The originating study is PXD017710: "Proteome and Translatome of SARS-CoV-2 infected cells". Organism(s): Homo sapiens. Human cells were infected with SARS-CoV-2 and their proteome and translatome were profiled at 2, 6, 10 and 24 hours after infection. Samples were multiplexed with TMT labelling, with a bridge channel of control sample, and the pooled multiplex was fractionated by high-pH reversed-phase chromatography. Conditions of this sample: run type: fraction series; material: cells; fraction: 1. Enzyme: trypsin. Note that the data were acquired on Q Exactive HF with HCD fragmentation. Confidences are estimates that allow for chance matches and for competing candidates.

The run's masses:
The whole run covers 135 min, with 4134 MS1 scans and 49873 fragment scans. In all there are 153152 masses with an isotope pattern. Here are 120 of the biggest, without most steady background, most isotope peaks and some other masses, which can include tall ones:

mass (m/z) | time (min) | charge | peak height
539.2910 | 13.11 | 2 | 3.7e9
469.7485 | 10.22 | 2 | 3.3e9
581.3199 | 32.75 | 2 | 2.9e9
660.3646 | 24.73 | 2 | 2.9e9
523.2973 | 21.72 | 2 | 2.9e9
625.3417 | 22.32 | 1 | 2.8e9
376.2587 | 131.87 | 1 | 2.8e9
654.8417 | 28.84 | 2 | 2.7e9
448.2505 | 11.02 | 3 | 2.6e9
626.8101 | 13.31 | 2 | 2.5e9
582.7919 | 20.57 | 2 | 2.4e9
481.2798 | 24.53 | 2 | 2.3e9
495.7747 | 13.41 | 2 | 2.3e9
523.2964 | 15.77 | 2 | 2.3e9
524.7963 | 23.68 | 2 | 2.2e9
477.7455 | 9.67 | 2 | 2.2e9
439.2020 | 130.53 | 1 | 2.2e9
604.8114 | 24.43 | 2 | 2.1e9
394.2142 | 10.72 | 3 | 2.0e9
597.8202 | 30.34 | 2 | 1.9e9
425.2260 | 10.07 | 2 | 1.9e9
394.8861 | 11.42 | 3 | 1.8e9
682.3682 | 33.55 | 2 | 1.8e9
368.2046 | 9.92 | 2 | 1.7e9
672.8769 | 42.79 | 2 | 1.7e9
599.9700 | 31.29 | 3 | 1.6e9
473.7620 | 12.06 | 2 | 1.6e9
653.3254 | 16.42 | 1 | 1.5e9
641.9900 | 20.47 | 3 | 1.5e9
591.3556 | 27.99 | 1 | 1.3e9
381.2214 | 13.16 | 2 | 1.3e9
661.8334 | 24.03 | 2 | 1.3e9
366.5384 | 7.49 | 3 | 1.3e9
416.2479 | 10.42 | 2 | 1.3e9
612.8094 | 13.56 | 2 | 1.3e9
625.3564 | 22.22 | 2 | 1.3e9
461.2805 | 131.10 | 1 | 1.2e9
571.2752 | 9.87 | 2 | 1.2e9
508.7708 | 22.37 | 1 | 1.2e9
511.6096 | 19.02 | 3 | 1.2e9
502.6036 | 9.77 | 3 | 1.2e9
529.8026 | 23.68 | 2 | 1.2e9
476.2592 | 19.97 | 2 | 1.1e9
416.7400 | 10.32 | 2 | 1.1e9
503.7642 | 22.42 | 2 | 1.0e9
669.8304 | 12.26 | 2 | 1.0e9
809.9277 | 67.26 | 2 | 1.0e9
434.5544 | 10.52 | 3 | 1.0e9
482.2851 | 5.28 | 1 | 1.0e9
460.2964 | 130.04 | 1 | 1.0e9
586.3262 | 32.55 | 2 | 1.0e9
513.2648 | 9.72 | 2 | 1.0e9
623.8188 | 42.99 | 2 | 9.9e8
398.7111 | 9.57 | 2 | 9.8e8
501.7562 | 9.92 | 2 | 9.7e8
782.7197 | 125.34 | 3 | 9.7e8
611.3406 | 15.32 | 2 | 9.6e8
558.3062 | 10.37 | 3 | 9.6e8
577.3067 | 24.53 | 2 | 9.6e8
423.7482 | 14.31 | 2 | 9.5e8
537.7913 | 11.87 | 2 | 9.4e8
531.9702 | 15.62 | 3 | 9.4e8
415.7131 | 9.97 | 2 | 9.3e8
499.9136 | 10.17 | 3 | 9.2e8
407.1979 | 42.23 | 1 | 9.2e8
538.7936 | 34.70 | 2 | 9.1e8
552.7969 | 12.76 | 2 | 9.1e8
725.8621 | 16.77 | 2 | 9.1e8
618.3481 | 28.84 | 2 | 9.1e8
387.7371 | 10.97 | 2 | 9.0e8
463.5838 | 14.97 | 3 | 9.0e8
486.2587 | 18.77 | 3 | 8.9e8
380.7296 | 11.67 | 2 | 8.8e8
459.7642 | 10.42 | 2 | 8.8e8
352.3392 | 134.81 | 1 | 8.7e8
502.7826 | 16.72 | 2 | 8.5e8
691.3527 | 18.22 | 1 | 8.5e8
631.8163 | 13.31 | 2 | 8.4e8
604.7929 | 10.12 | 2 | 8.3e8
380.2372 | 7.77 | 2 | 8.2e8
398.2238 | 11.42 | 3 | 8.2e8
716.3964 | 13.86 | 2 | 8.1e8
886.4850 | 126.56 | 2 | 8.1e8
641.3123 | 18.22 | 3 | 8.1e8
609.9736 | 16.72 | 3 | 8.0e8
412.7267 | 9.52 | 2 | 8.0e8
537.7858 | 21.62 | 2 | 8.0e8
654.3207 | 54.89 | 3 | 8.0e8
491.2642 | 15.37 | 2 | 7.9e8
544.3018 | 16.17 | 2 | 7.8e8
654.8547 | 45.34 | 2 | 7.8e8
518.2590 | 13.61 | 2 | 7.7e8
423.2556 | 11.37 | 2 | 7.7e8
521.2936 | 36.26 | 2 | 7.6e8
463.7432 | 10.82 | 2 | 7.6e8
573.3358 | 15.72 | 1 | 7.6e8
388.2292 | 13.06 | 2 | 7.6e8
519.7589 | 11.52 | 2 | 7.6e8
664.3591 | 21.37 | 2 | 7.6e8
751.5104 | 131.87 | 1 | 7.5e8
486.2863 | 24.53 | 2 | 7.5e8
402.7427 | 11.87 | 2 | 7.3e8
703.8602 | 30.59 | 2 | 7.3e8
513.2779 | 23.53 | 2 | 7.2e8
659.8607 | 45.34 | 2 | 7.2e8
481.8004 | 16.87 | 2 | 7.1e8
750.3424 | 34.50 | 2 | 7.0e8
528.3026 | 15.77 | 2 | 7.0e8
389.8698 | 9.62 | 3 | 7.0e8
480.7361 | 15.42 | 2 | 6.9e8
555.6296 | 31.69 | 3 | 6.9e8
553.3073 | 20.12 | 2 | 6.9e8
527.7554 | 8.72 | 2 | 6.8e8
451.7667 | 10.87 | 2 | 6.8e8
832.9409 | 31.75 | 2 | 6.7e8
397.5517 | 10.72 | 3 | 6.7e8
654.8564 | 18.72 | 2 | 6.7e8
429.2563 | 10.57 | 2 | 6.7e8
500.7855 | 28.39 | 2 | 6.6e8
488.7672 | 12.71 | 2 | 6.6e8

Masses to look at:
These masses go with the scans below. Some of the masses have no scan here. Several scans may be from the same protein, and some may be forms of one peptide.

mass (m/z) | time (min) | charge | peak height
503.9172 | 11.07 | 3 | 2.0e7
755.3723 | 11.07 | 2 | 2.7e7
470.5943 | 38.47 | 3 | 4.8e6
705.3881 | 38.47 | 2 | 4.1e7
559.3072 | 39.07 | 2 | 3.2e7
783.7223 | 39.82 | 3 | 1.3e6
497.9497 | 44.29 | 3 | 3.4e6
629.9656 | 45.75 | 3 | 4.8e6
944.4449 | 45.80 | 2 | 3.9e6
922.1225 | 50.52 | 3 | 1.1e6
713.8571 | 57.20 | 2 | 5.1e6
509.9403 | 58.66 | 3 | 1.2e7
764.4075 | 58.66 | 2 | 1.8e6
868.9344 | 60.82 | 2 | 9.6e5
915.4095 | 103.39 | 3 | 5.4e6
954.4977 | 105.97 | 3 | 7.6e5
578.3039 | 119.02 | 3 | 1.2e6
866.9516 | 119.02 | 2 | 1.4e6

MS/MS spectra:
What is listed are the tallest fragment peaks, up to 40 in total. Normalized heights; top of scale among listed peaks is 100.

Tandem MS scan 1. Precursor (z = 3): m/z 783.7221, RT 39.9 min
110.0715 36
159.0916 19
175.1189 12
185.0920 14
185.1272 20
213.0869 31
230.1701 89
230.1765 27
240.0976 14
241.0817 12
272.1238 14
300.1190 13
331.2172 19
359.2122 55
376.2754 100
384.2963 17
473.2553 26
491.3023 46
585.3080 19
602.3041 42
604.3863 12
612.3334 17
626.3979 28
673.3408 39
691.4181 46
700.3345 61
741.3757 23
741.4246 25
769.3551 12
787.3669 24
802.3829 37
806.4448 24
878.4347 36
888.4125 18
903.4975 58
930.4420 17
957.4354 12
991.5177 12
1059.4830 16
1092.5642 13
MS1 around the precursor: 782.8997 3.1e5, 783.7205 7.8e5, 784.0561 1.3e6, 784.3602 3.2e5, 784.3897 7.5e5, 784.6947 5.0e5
Matches:
1) [TMT6plex]-EPEDSTSNQQTPDSIDK[TMT6plex]	99%
Matched peaks: 376.2754 = y1 | 491.3023 = y2 | 604.3863 = y3 | 691.4181 = y4 | 806.4448 = y5 | 903.4975 = y6 | 359.2122 = b1 | 585.3080 = b3 | 700.3345 = b4 | 787.3669 = b5 | 888.4125 = b6 | 769.3551 = b5-H2O | 957.4354 = b7-H2O | 331.2172 = a1 | 185.0920 = internal PD-CO | 213.0869 = internal PD | 300.1190 = internal PDS | 230.1701 = cleaved tag

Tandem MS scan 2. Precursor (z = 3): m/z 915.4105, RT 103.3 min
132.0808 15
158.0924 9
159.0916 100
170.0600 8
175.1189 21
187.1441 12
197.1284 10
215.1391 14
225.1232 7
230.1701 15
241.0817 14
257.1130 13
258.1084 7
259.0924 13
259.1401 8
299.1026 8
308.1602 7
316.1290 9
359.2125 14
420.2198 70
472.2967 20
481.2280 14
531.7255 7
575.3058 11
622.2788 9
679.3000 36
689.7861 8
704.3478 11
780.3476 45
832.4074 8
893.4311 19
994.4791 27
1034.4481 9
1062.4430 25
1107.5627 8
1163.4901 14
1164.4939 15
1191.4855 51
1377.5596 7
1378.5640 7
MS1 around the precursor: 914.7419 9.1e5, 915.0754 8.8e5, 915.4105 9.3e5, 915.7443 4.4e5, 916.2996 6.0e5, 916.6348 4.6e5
Matches:
1) [TMT6plex]-ELCEQECEWEEITITGSDGSTR	99%
Matched peaks: 175.1189 = y1 | 420.2198 = y4 | 622.2788 = y6 | 679.3000 = y7 | 780.3476 = y8 | 893.4311 = y9 | 994.4791 = y10 | 1107.5627 = y11 | 359.2125 = b1 | 472.2967 = b2 | 575.3058 = b3 | 704.3478 = b4 | 832.4074 = b5 | 158.0924 = y1-NH3 | 259.1401 = y2-NH3 | 187.1441 = internal IT-CO | 197.1284 = internal IT-H2O | 215.1391 = internal IT | 241.0817 = internal EE-H2O | 258.1084 = internal EQ | 259.0924 = internal EE | 316.1290 = internal EW | 159.0916 = immonium W | 230.1701 = cleaved tag

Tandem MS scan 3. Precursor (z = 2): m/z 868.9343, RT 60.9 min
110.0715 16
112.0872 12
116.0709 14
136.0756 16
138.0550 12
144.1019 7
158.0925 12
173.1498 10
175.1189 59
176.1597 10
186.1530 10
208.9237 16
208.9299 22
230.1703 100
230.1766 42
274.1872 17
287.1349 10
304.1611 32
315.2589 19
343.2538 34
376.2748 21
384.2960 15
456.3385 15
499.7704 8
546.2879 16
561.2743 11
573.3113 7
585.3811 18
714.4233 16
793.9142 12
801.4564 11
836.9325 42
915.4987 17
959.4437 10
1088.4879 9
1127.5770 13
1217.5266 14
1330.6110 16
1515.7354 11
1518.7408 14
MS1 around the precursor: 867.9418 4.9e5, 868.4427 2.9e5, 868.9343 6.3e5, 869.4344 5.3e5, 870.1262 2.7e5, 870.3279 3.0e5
Matches:
1) [TMT6plex]-LLEESNM[Oxidation]ELEER	99%
Matched peaks: 175.1189 = y1 | 304.1611 = y2 | 546.2879 = y4 | 343.2538 = b1 | 456.3385 = b2 | 585.3811 = b3 | 714.4233 = b4 | 801.4564 = b5 | 915.4987 = b6 | 158.0925 = y1-NH3 | 287.1349 = y2-NH3 | 959.4437 = y8-CH4SO | 1088.4879 = y9-CH4SO | 1217.5266 = y10-CH4SO | 1330.6110 = y11-CH4SO | 1127.5770 = b8-CH4SO | 315.2589 = a1 | 836.9325 = parent-CH4SO++ | 112.0872 = immonium R-NH3 | 230.1703 = cleaved tag

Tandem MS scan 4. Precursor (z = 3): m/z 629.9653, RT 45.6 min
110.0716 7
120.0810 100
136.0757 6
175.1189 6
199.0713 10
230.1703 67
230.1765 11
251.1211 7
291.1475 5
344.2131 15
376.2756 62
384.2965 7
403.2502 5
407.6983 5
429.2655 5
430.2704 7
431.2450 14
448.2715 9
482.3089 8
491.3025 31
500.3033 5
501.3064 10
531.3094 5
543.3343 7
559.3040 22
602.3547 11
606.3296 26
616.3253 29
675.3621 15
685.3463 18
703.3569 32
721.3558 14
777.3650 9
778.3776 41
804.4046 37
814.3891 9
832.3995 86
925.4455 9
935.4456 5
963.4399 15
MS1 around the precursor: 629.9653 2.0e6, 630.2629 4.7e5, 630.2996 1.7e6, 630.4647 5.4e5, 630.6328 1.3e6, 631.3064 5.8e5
Matches:
1) [TMT6plex]-NSQGSEMFGDDDK[TMT6plex]	99%
Matched peaks: 376.2756 = y1 | 491.3025 = y2 | 606.3296 = y3 | 721.3558 = y4 | 778.3776 = y5 | 925.4455 = y6 | 344.2131 = b1 | 431.2450 = b2 | 559.3040 = b3 | 616.3253 = b4 | 703.3569 = b5 | 832.3995 = b6 | 963.4399 = b7 | 685.3463 = b5-H2O | 814.3891 = b6-H2O | 403.2502 = a2 | 531.3094 = a3 | 675.3621 = a5 | 804.4046 = a6 | 935.4456 = a7 | 120.0810 = immonium F | 230.1703 = cleaved tag

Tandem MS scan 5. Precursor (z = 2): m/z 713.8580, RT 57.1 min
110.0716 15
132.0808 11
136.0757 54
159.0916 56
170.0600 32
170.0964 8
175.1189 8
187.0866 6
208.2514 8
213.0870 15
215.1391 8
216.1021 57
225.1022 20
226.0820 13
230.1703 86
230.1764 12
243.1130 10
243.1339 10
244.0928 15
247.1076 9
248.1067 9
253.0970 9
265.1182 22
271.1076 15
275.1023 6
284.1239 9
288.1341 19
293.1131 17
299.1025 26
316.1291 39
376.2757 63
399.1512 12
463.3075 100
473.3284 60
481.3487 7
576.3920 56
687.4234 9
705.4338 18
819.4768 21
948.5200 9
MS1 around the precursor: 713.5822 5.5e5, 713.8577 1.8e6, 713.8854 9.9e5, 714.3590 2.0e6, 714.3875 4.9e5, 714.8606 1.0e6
Matches:
1) WEYENELSK[TMT6plex]	99%
Matched peaks: 376.2757 = y1 | 463.3075 = y2 | 576.3920 = y3 | 705.4338 = y4 | 819.4768 = y5 | 948.5200 = y6 | 316.1291 = b2 | 687.4234 = y4-H2O | 288.1341 = a2 | 215.1391 = internal EL-CO | 226.0820 = internal EN-H2O | 243.1339 = internal EL | 244.0928 = internal EN | 265.1182 = internal EY-CO | 275.1023 = internal EY-H2O | 293.1131 = internal EY | 136.0757 = immonium Y | 159.0916 = immonium W | 230.1703 = cleaved tag

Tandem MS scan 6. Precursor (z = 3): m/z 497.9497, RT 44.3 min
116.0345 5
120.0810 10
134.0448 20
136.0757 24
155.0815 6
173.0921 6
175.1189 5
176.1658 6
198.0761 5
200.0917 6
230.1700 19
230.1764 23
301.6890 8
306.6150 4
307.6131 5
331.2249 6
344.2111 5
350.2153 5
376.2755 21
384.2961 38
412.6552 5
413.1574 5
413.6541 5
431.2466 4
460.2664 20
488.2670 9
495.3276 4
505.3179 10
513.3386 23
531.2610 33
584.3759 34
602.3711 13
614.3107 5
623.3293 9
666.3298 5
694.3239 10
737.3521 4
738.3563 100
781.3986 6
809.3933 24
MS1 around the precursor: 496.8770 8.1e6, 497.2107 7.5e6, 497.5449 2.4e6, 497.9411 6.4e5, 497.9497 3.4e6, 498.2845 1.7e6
Matches: not identified

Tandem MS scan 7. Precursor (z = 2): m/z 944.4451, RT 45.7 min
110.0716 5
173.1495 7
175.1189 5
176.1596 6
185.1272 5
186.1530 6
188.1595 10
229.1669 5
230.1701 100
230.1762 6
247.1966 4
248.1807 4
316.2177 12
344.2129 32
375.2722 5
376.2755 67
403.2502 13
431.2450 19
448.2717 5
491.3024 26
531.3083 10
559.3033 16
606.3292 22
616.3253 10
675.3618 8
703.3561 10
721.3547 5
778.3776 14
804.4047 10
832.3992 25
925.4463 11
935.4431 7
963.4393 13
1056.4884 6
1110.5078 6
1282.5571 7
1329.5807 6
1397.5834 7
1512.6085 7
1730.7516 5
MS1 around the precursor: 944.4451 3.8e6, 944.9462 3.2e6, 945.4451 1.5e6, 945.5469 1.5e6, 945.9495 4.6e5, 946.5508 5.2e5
Same neutral mass as scan 4, in a different charge state and at about the same time. The peaks in common include that scan's b6, b7, y1, y2, y3, y4, y5 and y6.
Matches:
1) [TMT6plex]-NSQGSEMFGDDDK[TMT6plex]	99%
Matched peaks: 376.2755 = y1 | 491.3024 = y2 | 606.3292 = y3 | 721.3547 = y4 | 778.3776 = y5 | 925.4463 = y6 | 1056.4884 = y7 | 1329.5807 = y10 | 344.2129 = b1 | 431.2450 = b2 | 559.3033 = b3 | 616.3253 = b4 | 703.3561 = b5 | 832.3992 = b6 | 963.4393 = b7 | 1110.5078 = b8 | 1282.5571 = b10 | 1397.5834 = b11 | 1512.6085 = b12 | 316.2177 = a1 | 403.2502 = a2 | 531.3083 = a3 | 675.3618 = a5 | 804.4047 = a6 | 935.4431 = parent-H2O++ | 230.1701 = cleaved tag

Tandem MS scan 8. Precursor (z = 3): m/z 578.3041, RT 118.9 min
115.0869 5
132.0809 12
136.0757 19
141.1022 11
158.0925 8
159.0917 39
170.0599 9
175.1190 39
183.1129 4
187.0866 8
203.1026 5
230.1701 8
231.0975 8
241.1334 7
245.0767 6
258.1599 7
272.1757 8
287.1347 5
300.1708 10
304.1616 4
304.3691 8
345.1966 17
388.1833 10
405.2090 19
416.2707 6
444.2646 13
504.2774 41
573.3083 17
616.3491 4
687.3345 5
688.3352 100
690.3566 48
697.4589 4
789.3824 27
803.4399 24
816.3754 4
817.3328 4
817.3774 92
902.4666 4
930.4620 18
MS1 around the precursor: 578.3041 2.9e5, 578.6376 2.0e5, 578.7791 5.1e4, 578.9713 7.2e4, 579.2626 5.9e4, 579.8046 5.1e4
Matches:
1) [TMT6plex]-DVEDEILWVTER	99%
Matched peaks: 175.1190 = y1 | 304.1616 = y2 | 405.2090 = y3 | 504.2774 = y4 | 690.3566 = y5 | 803.4399 = y6 | 345.1966 = b1 | 444.2646 = b2 | 573.3083 = b3 | 688.3352 = b4 | 817.3774 = b5 | 930.4620 = b6 | 158.0925 = y1-NH3 | 287.1347 = y2-NH3 | 388.1833 = y3-NH3 | 416.2707 = a2 | 789.3824 = a5 | 902.4666 = a6 | 203.1026 = internal TE-CO | 231.0975 = internal TE | 245.0767 = internal ED | 272.1757 = internal LW-CO | 300.1708 = internal LW | 159.0917 = immonium W | 230.1701 = cleaved tag

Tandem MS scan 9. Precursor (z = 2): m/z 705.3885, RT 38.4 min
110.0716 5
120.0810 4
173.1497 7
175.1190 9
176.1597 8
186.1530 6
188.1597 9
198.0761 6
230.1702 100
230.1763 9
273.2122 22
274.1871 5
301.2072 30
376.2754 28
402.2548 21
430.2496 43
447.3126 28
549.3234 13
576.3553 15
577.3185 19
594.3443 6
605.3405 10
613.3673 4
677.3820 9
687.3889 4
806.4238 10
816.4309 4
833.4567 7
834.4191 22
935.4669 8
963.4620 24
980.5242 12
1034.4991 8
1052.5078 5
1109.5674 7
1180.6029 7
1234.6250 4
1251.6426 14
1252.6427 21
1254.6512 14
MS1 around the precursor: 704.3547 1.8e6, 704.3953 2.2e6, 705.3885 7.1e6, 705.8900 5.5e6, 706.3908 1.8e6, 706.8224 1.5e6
Matches:
1) [TMT6plex]-AEFQEEAK[TMT6plex]	99%
Matched peaks: 376.2754 = y1 | 447.3126 = y2 | 576.3553 = y3 | 833.4567 = y5 | 980.5242 = y6 | 1109.5674 = y7 | 301.2072 = b1 | 430.2496 = b2 | 577.3185 = b3 | 834.4191 = b5 | 963.4620 = b6 | 1034.4991 = b7 | 687.3889 = y4-H2O | 816.4309 = y5-NH3 | 273.2122 = a1 | 402.2548 = a2 | 549.3234 = a3 | 806.4238 = a5 | 935.4669 = a6 | 120.0810 = immonium F | 230.1702 = cleaved tag

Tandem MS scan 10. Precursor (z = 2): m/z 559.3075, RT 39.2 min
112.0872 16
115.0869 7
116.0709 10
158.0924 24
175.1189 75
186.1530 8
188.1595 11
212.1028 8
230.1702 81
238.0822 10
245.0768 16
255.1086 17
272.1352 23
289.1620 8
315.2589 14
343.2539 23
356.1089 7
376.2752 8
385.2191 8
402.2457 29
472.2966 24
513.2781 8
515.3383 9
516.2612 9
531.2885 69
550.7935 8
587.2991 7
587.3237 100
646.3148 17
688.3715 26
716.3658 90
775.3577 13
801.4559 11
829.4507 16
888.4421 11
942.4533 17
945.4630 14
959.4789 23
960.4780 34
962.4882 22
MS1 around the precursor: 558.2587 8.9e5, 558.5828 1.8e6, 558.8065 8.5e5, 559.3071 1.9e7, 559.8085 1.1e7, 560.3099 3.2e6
Matches:
1) [TMT6plex]-LEDELNR	80%
2) [TMT6plex]-IEDELNR	15%
I/L variants: identical fragment masses.
Matched peaks (top candidate): 175.1189 = y1 | 289.1620 = y2 | 402.2457 = y3 | 531.2885 = y4 | 646.3148 = y5 | 775.3577 = y6 | 343.2539 = b1 | 472.2966 = b2 | 587.3237 = b3 | 716.3658 = b4 | 829.4507 = b5 | 158.0924 = y1-NH3 | 272.1352 = y2-NH3 | 385.2191 = y3-NH3 | 513.2781 = y4-H2O | 315.2589 = a1 | 688.3715 = a4 | 801.4559 = a5 | 550.7935 = parent-NH3++ | 245.0768 = internal ED | 112.0872 = immonium R-NH3 | 230.1702 = cleaved tag

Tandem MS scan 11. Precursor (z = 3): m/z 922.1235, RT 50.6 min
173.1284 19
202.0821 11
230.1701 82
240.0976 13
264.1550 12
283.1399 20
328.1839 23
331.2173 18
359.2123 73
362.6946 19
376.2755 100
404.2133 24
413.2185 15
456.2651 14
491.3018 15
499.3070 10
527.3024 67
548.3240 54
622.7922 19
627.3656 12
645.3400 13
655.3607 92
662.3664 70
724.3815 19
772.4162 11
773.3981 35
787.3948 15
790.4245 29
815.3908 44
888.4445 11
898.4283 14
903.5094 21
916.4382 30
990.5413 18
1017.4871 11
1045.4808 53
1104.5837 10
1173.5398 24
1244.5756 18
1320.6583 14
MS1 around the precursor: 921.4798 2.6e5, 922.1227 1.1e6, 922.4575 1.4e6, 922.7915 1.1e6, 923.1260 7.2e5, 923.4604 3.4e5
Matches:
1) [TMT6plex]-EPAQC[Carbamidomethyl]TEQATVDTNSLQNGDK[TMT6plex]	99%
Matched peaks: 376.2755 = y1 | 491.3018 = y2 | 548.3240 = y3 | 662.3664 = y4 | 790.4245 = y5 | 903.5094 = y6 | 990.5413 = y7 | 1104.5837 = y8 | 1320.6583 = y10 | 359.2123 = b1 | 456.2651 = b2 | 527.3024 = b3 | 655.3607 = b4 | 815.3908 = b5 | 916.4382 = b6 | 1045.4808 = b7 | 1173.5398 = b8 | 1244.5756 = b9 | 645.3400 = y4-NH3 | 772.4162 = y5-H2O | 773.3981 = y5-NH3 | 898.4283 = b6-H2O | 331.2173 = a1 | 499.3070 = a3 | 627.3656 = a4 | 787.3948 = a5 | 888.4445 = a6 | 1017.4871 = a7 | 202.0821 = internal NS | 230.1701 = cleaved tag

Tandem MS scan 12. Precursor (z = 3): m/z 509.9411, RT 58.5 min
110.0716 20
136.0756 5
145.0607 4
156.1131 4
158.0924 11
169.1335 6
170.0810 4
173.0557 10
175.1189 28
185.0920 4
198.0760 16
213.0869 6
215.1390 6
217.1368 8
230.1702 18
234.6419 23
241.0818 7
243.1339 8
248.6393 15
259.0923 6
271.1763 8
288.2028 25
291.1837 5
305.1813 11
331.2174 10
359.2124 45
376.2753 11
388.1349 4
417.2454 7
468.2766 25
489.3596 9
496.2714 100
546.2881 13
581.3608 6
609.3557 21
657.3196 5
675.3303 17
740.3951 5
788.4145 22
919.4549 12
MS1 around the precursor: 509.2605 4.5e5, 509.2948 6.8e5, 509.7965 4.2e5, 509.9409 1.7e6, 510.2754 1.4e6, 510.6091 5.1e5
Matches:
1) [TMT6plex]-EHLMLEEELR	99%
Matched peaks: 175.1189 = y1 | 288.2028 = y2 | 417.2454 = y3 | 546.2881 = y4 | 675.3303 = y5 | 788.4145 = y6 | 919.4549 = y7 | 359.2124 = b1 | 496.2714 = b2 | 248.6393 = b2++ | 609.3557 = b3 | 305.1813 = b3++ | 740.3951 = b4 | 158.0924 = y1-NH3 | 271.1763 = y2-NH3 | 657.3196 = y5-H2O | 331.2174 = a1 | 468.2766 = a2 | 581.3608 = a3 | 215.1390 = internal LE-CO | 241.0818 = internal EE-H2O | 243.1339 = internal LE | 259.0923 = internal EE | 388.1349 = internal EEE | 110.0716 = immonium H | 230.1702 = cleaved tag

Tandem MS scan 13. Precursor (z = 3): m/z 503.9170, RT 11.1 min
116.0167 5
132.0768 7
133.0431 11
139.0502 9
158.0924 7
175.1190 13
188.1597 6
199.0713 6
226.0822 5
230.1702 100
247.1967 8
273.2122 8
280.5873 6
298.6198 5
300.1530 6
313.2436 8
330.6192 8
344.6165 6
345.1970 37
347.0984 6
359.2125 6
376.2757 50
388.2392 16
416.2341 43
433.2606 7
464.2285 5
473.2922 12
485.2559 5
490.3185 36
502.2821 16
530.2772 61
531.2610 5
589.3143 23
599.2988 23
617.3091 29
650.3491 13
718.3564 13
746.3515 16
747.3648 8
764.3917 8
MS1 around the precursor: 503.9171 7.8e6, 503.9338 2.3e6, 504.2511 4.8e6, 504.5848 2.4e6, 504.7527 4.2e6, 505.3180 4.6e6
Matches:
1) [TMT6plex]-DANSENC[Carbamidomethyl]NK[TMT6plex]	99%
Matched peaks: 376.2757 = y1 | 490.3185 = y2 | 650.3491 = y3 | 764.3917 = y4 | 345.1970 = b1 | 416.2341 = b2 | 530.2772 = b3 | 617.3091 = b4 | 746.3515 = b5 | 473.2922 = y2-NH3 | 747.3648 = y4-NH3 | 599.2988 = b4-H2O | 388.2392 = a2 | 502.2821 = a3 | 589.3143 = a4 | 718.3564 = a5 | 133.0431 = immonium C(cam) | 230.1702 = cleaved tag

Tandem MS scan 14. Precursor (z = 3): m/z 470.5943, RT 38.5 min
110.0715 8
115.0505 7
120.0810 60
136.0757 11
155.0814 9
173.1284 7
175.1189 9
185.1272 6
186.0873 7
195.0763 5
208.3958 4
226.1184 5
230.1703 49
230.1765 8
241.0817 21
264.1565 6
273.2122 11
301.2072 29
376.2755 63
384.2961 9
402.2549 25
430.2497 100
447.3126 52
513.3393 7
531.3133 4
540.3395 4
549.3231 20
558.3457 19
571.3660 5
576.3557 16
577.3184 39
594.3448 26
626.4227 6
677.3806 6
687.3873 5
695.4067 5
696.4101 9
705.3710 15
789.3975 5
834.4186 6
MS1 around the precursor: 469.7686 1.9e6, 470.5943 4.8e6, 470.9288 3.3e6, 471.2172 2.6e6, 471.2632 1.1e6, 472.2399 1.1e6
Same neutral mass as scan 9, in a different charge state and at about the same time. Recurring here: scan 9's b1, b2, b3, b5, y1, y2 and y3.
Matches:
1) [TMT6plex]-AEFQEEAK[TMT6plex]	99%
Matched peaks: 376.2755 = y1 | 447.3126 = y2 | 576.3557 = y3 | 301.2072 = b1 | 430.2497 = b2 | 577.3184 = b3 | 705.3710 = b4 | 834.4186 = b5 | 558.3457 = y3-H2O | 687.3873 = y4-H2O | 273.2122 = a1 | 402.2549 = a2 | 549.3231 = a3 | 677.3806 = a4 | 120.0810 = immonium F | 230.1703 = cleaved tag

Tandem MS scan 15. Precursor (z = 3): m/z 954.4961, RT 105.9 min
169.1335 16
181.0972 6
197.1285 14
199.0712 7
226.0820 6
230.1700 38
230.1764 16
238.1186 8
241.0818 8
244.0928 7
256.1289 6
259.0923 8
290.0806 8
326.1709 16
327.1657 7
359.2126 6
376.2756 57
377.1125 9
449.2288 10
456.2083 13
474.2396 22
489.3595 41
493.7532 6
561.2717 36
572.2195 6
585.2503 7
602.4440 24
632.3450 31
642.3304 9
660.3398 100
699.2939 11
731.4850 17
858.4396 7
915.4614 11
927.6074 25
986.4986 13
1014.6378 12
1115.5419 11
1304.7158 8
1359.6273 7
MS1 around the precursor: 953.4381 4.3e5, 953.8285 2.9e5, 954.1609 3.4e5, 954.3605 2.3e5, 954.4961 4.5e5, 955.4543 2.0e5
Matches:
1) [TMT6plex]-EDSVPTGAEENVVC[Carbamidomethyl]ESPVEIIK[TMT6plex] at M+2	75%
2) [TMT6plex]-EDSVPTGAEEN[Deamidated]VVC[Carbamidomethyl]ESPVEIIK[TMT6plex] at M+1	20%
A deamidated peptide is hard to tell from a heavier isotope of the unmodified one.
Matched peaks (top candidate): 376.2756 = y1 | 489.3595 = y2 | 602.4440 = y3 | 731.4850 = y4 | 927.6074 = y6 | 1014.6378 = y7 | 359.2126 = b1 | 474.2396 = b2 | 561.2717 = b3 | 660.3398 = b4 | 858.4396 = b6 | 915.4614 = b7 | 986.4986 = b8 | 1115.5419 = b9 | 642.3304 = b4-H2O | 632.3450 = a4 | 169.1335 = internal VP-CO | 197.1285 = internal VP | 226.0820 = internal EN-H2O | 238.1186 = internal PTG-H2O | 241.0818 = internal EE-H2O | 244.0928 = internal EN | 256.1289 = internal PTG | 259.0923 = internal EE | 290.0806 = internal C[Carbamidomethyl]E | 326.1709 = internal PVE | 327.1657 = internal PTGA | 377.1125 = internal C[Carbamidomethyl]ES | 456.2083 = internal PTGAE | 585.2503 = internal PTGAEE | 230.1700 = cleaved tag

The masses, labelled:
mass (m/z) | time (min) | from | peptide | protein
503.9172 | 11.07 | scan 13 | [TMT6plex]-DANSENC[Carbamidomethyl]NK[TMT6plex] | DSP
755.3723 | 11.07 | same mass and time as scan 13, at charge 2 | [TMT6plex]-DANSENC[Carbamidomethyl]NK[TMT6plex] | DSP
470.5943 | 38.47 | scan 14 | [TMT6plex]-AEFQEEAK[TMT6plex] | DSP
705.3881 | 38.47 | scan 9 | [TMT6plex]-AEFQEEAK[TMT6plex] | DSP
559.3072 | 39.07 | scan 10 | [TMT6plex]-LEDELNR (I or L uncertain) | DSP (or a close relative)
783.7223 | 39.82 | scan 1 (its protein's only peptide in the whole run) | [TMT6plex]-EPEDSTSNQQTPDSIDK[TMT6plex] | PPP1R9A (rests on one peptide)
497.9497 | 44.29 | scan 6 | not assigned | -
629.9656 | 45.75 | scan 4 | [TMT6plex]-NSQGSEMFGDDDK[TMT6plex] | DSP
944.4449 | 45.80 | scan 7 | [TMT6plex]-NSQGSEMFGDDDK[TMT6plex] | DSP
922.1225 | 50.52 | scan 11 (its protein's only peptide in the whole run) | [TMT6plex]-EPAQC[Carbamidomethyl]TEQATVDTNSLQNGDK[TMT6plex] | BCAS1 (rests on one peptide)
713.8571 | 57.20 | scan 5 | WEYENELSK[TMT6plex] | DSP
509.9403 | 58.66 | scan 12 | [TMT6plex]-EHLMLEEELR | DSP
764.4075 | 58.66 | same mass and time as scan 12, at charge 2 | [TMT6plex]-EHLMLEEELR | DSP
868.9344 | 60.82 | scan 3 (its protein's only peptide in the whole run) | [TMT6plex]-LLEESNM[Oxidation]ELEER | KIF3A (rests on one peptide)
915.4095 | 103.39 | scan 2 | [TMT6plex]-ELCEQECEWEEITITGSDGSTR | DSP
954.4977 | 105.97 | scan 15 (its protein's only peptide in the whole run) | [TMT6plex]-EDSVPTGAEENVVC[Carbamidomethyl]ESPVEIIK[TMT6plex] at M+2 (uncertain) | BCAS1 (rests on one peptide)
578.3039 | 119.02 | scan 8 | [TMT6plex]-DVEDEILWVTER | SPTBN2
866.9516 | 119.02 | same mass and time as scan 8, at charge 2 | [TMT6plex]-DVEDEILWVTER | SPTBN2

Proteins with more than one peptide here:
- Scans 2, 4, 5, 7, 9, 10, 12, 13 and 14: 7 peptides of Desmoplakin (DSP, P15924). These scans cover residues 593-605, 1046-1054, 1332-1339, 1342-1350, 1716-1725, 1832-1838 and 2495-2516 of its 2871 residues. 1 of the peptides could also come from a close relative.
- Scans 11 and 15: 2 peptides of Breast carcinoma-amplified sequence 1 (BCAS1, O75363). These scans cover residues 384-405 and 521-541 of its 584 residues.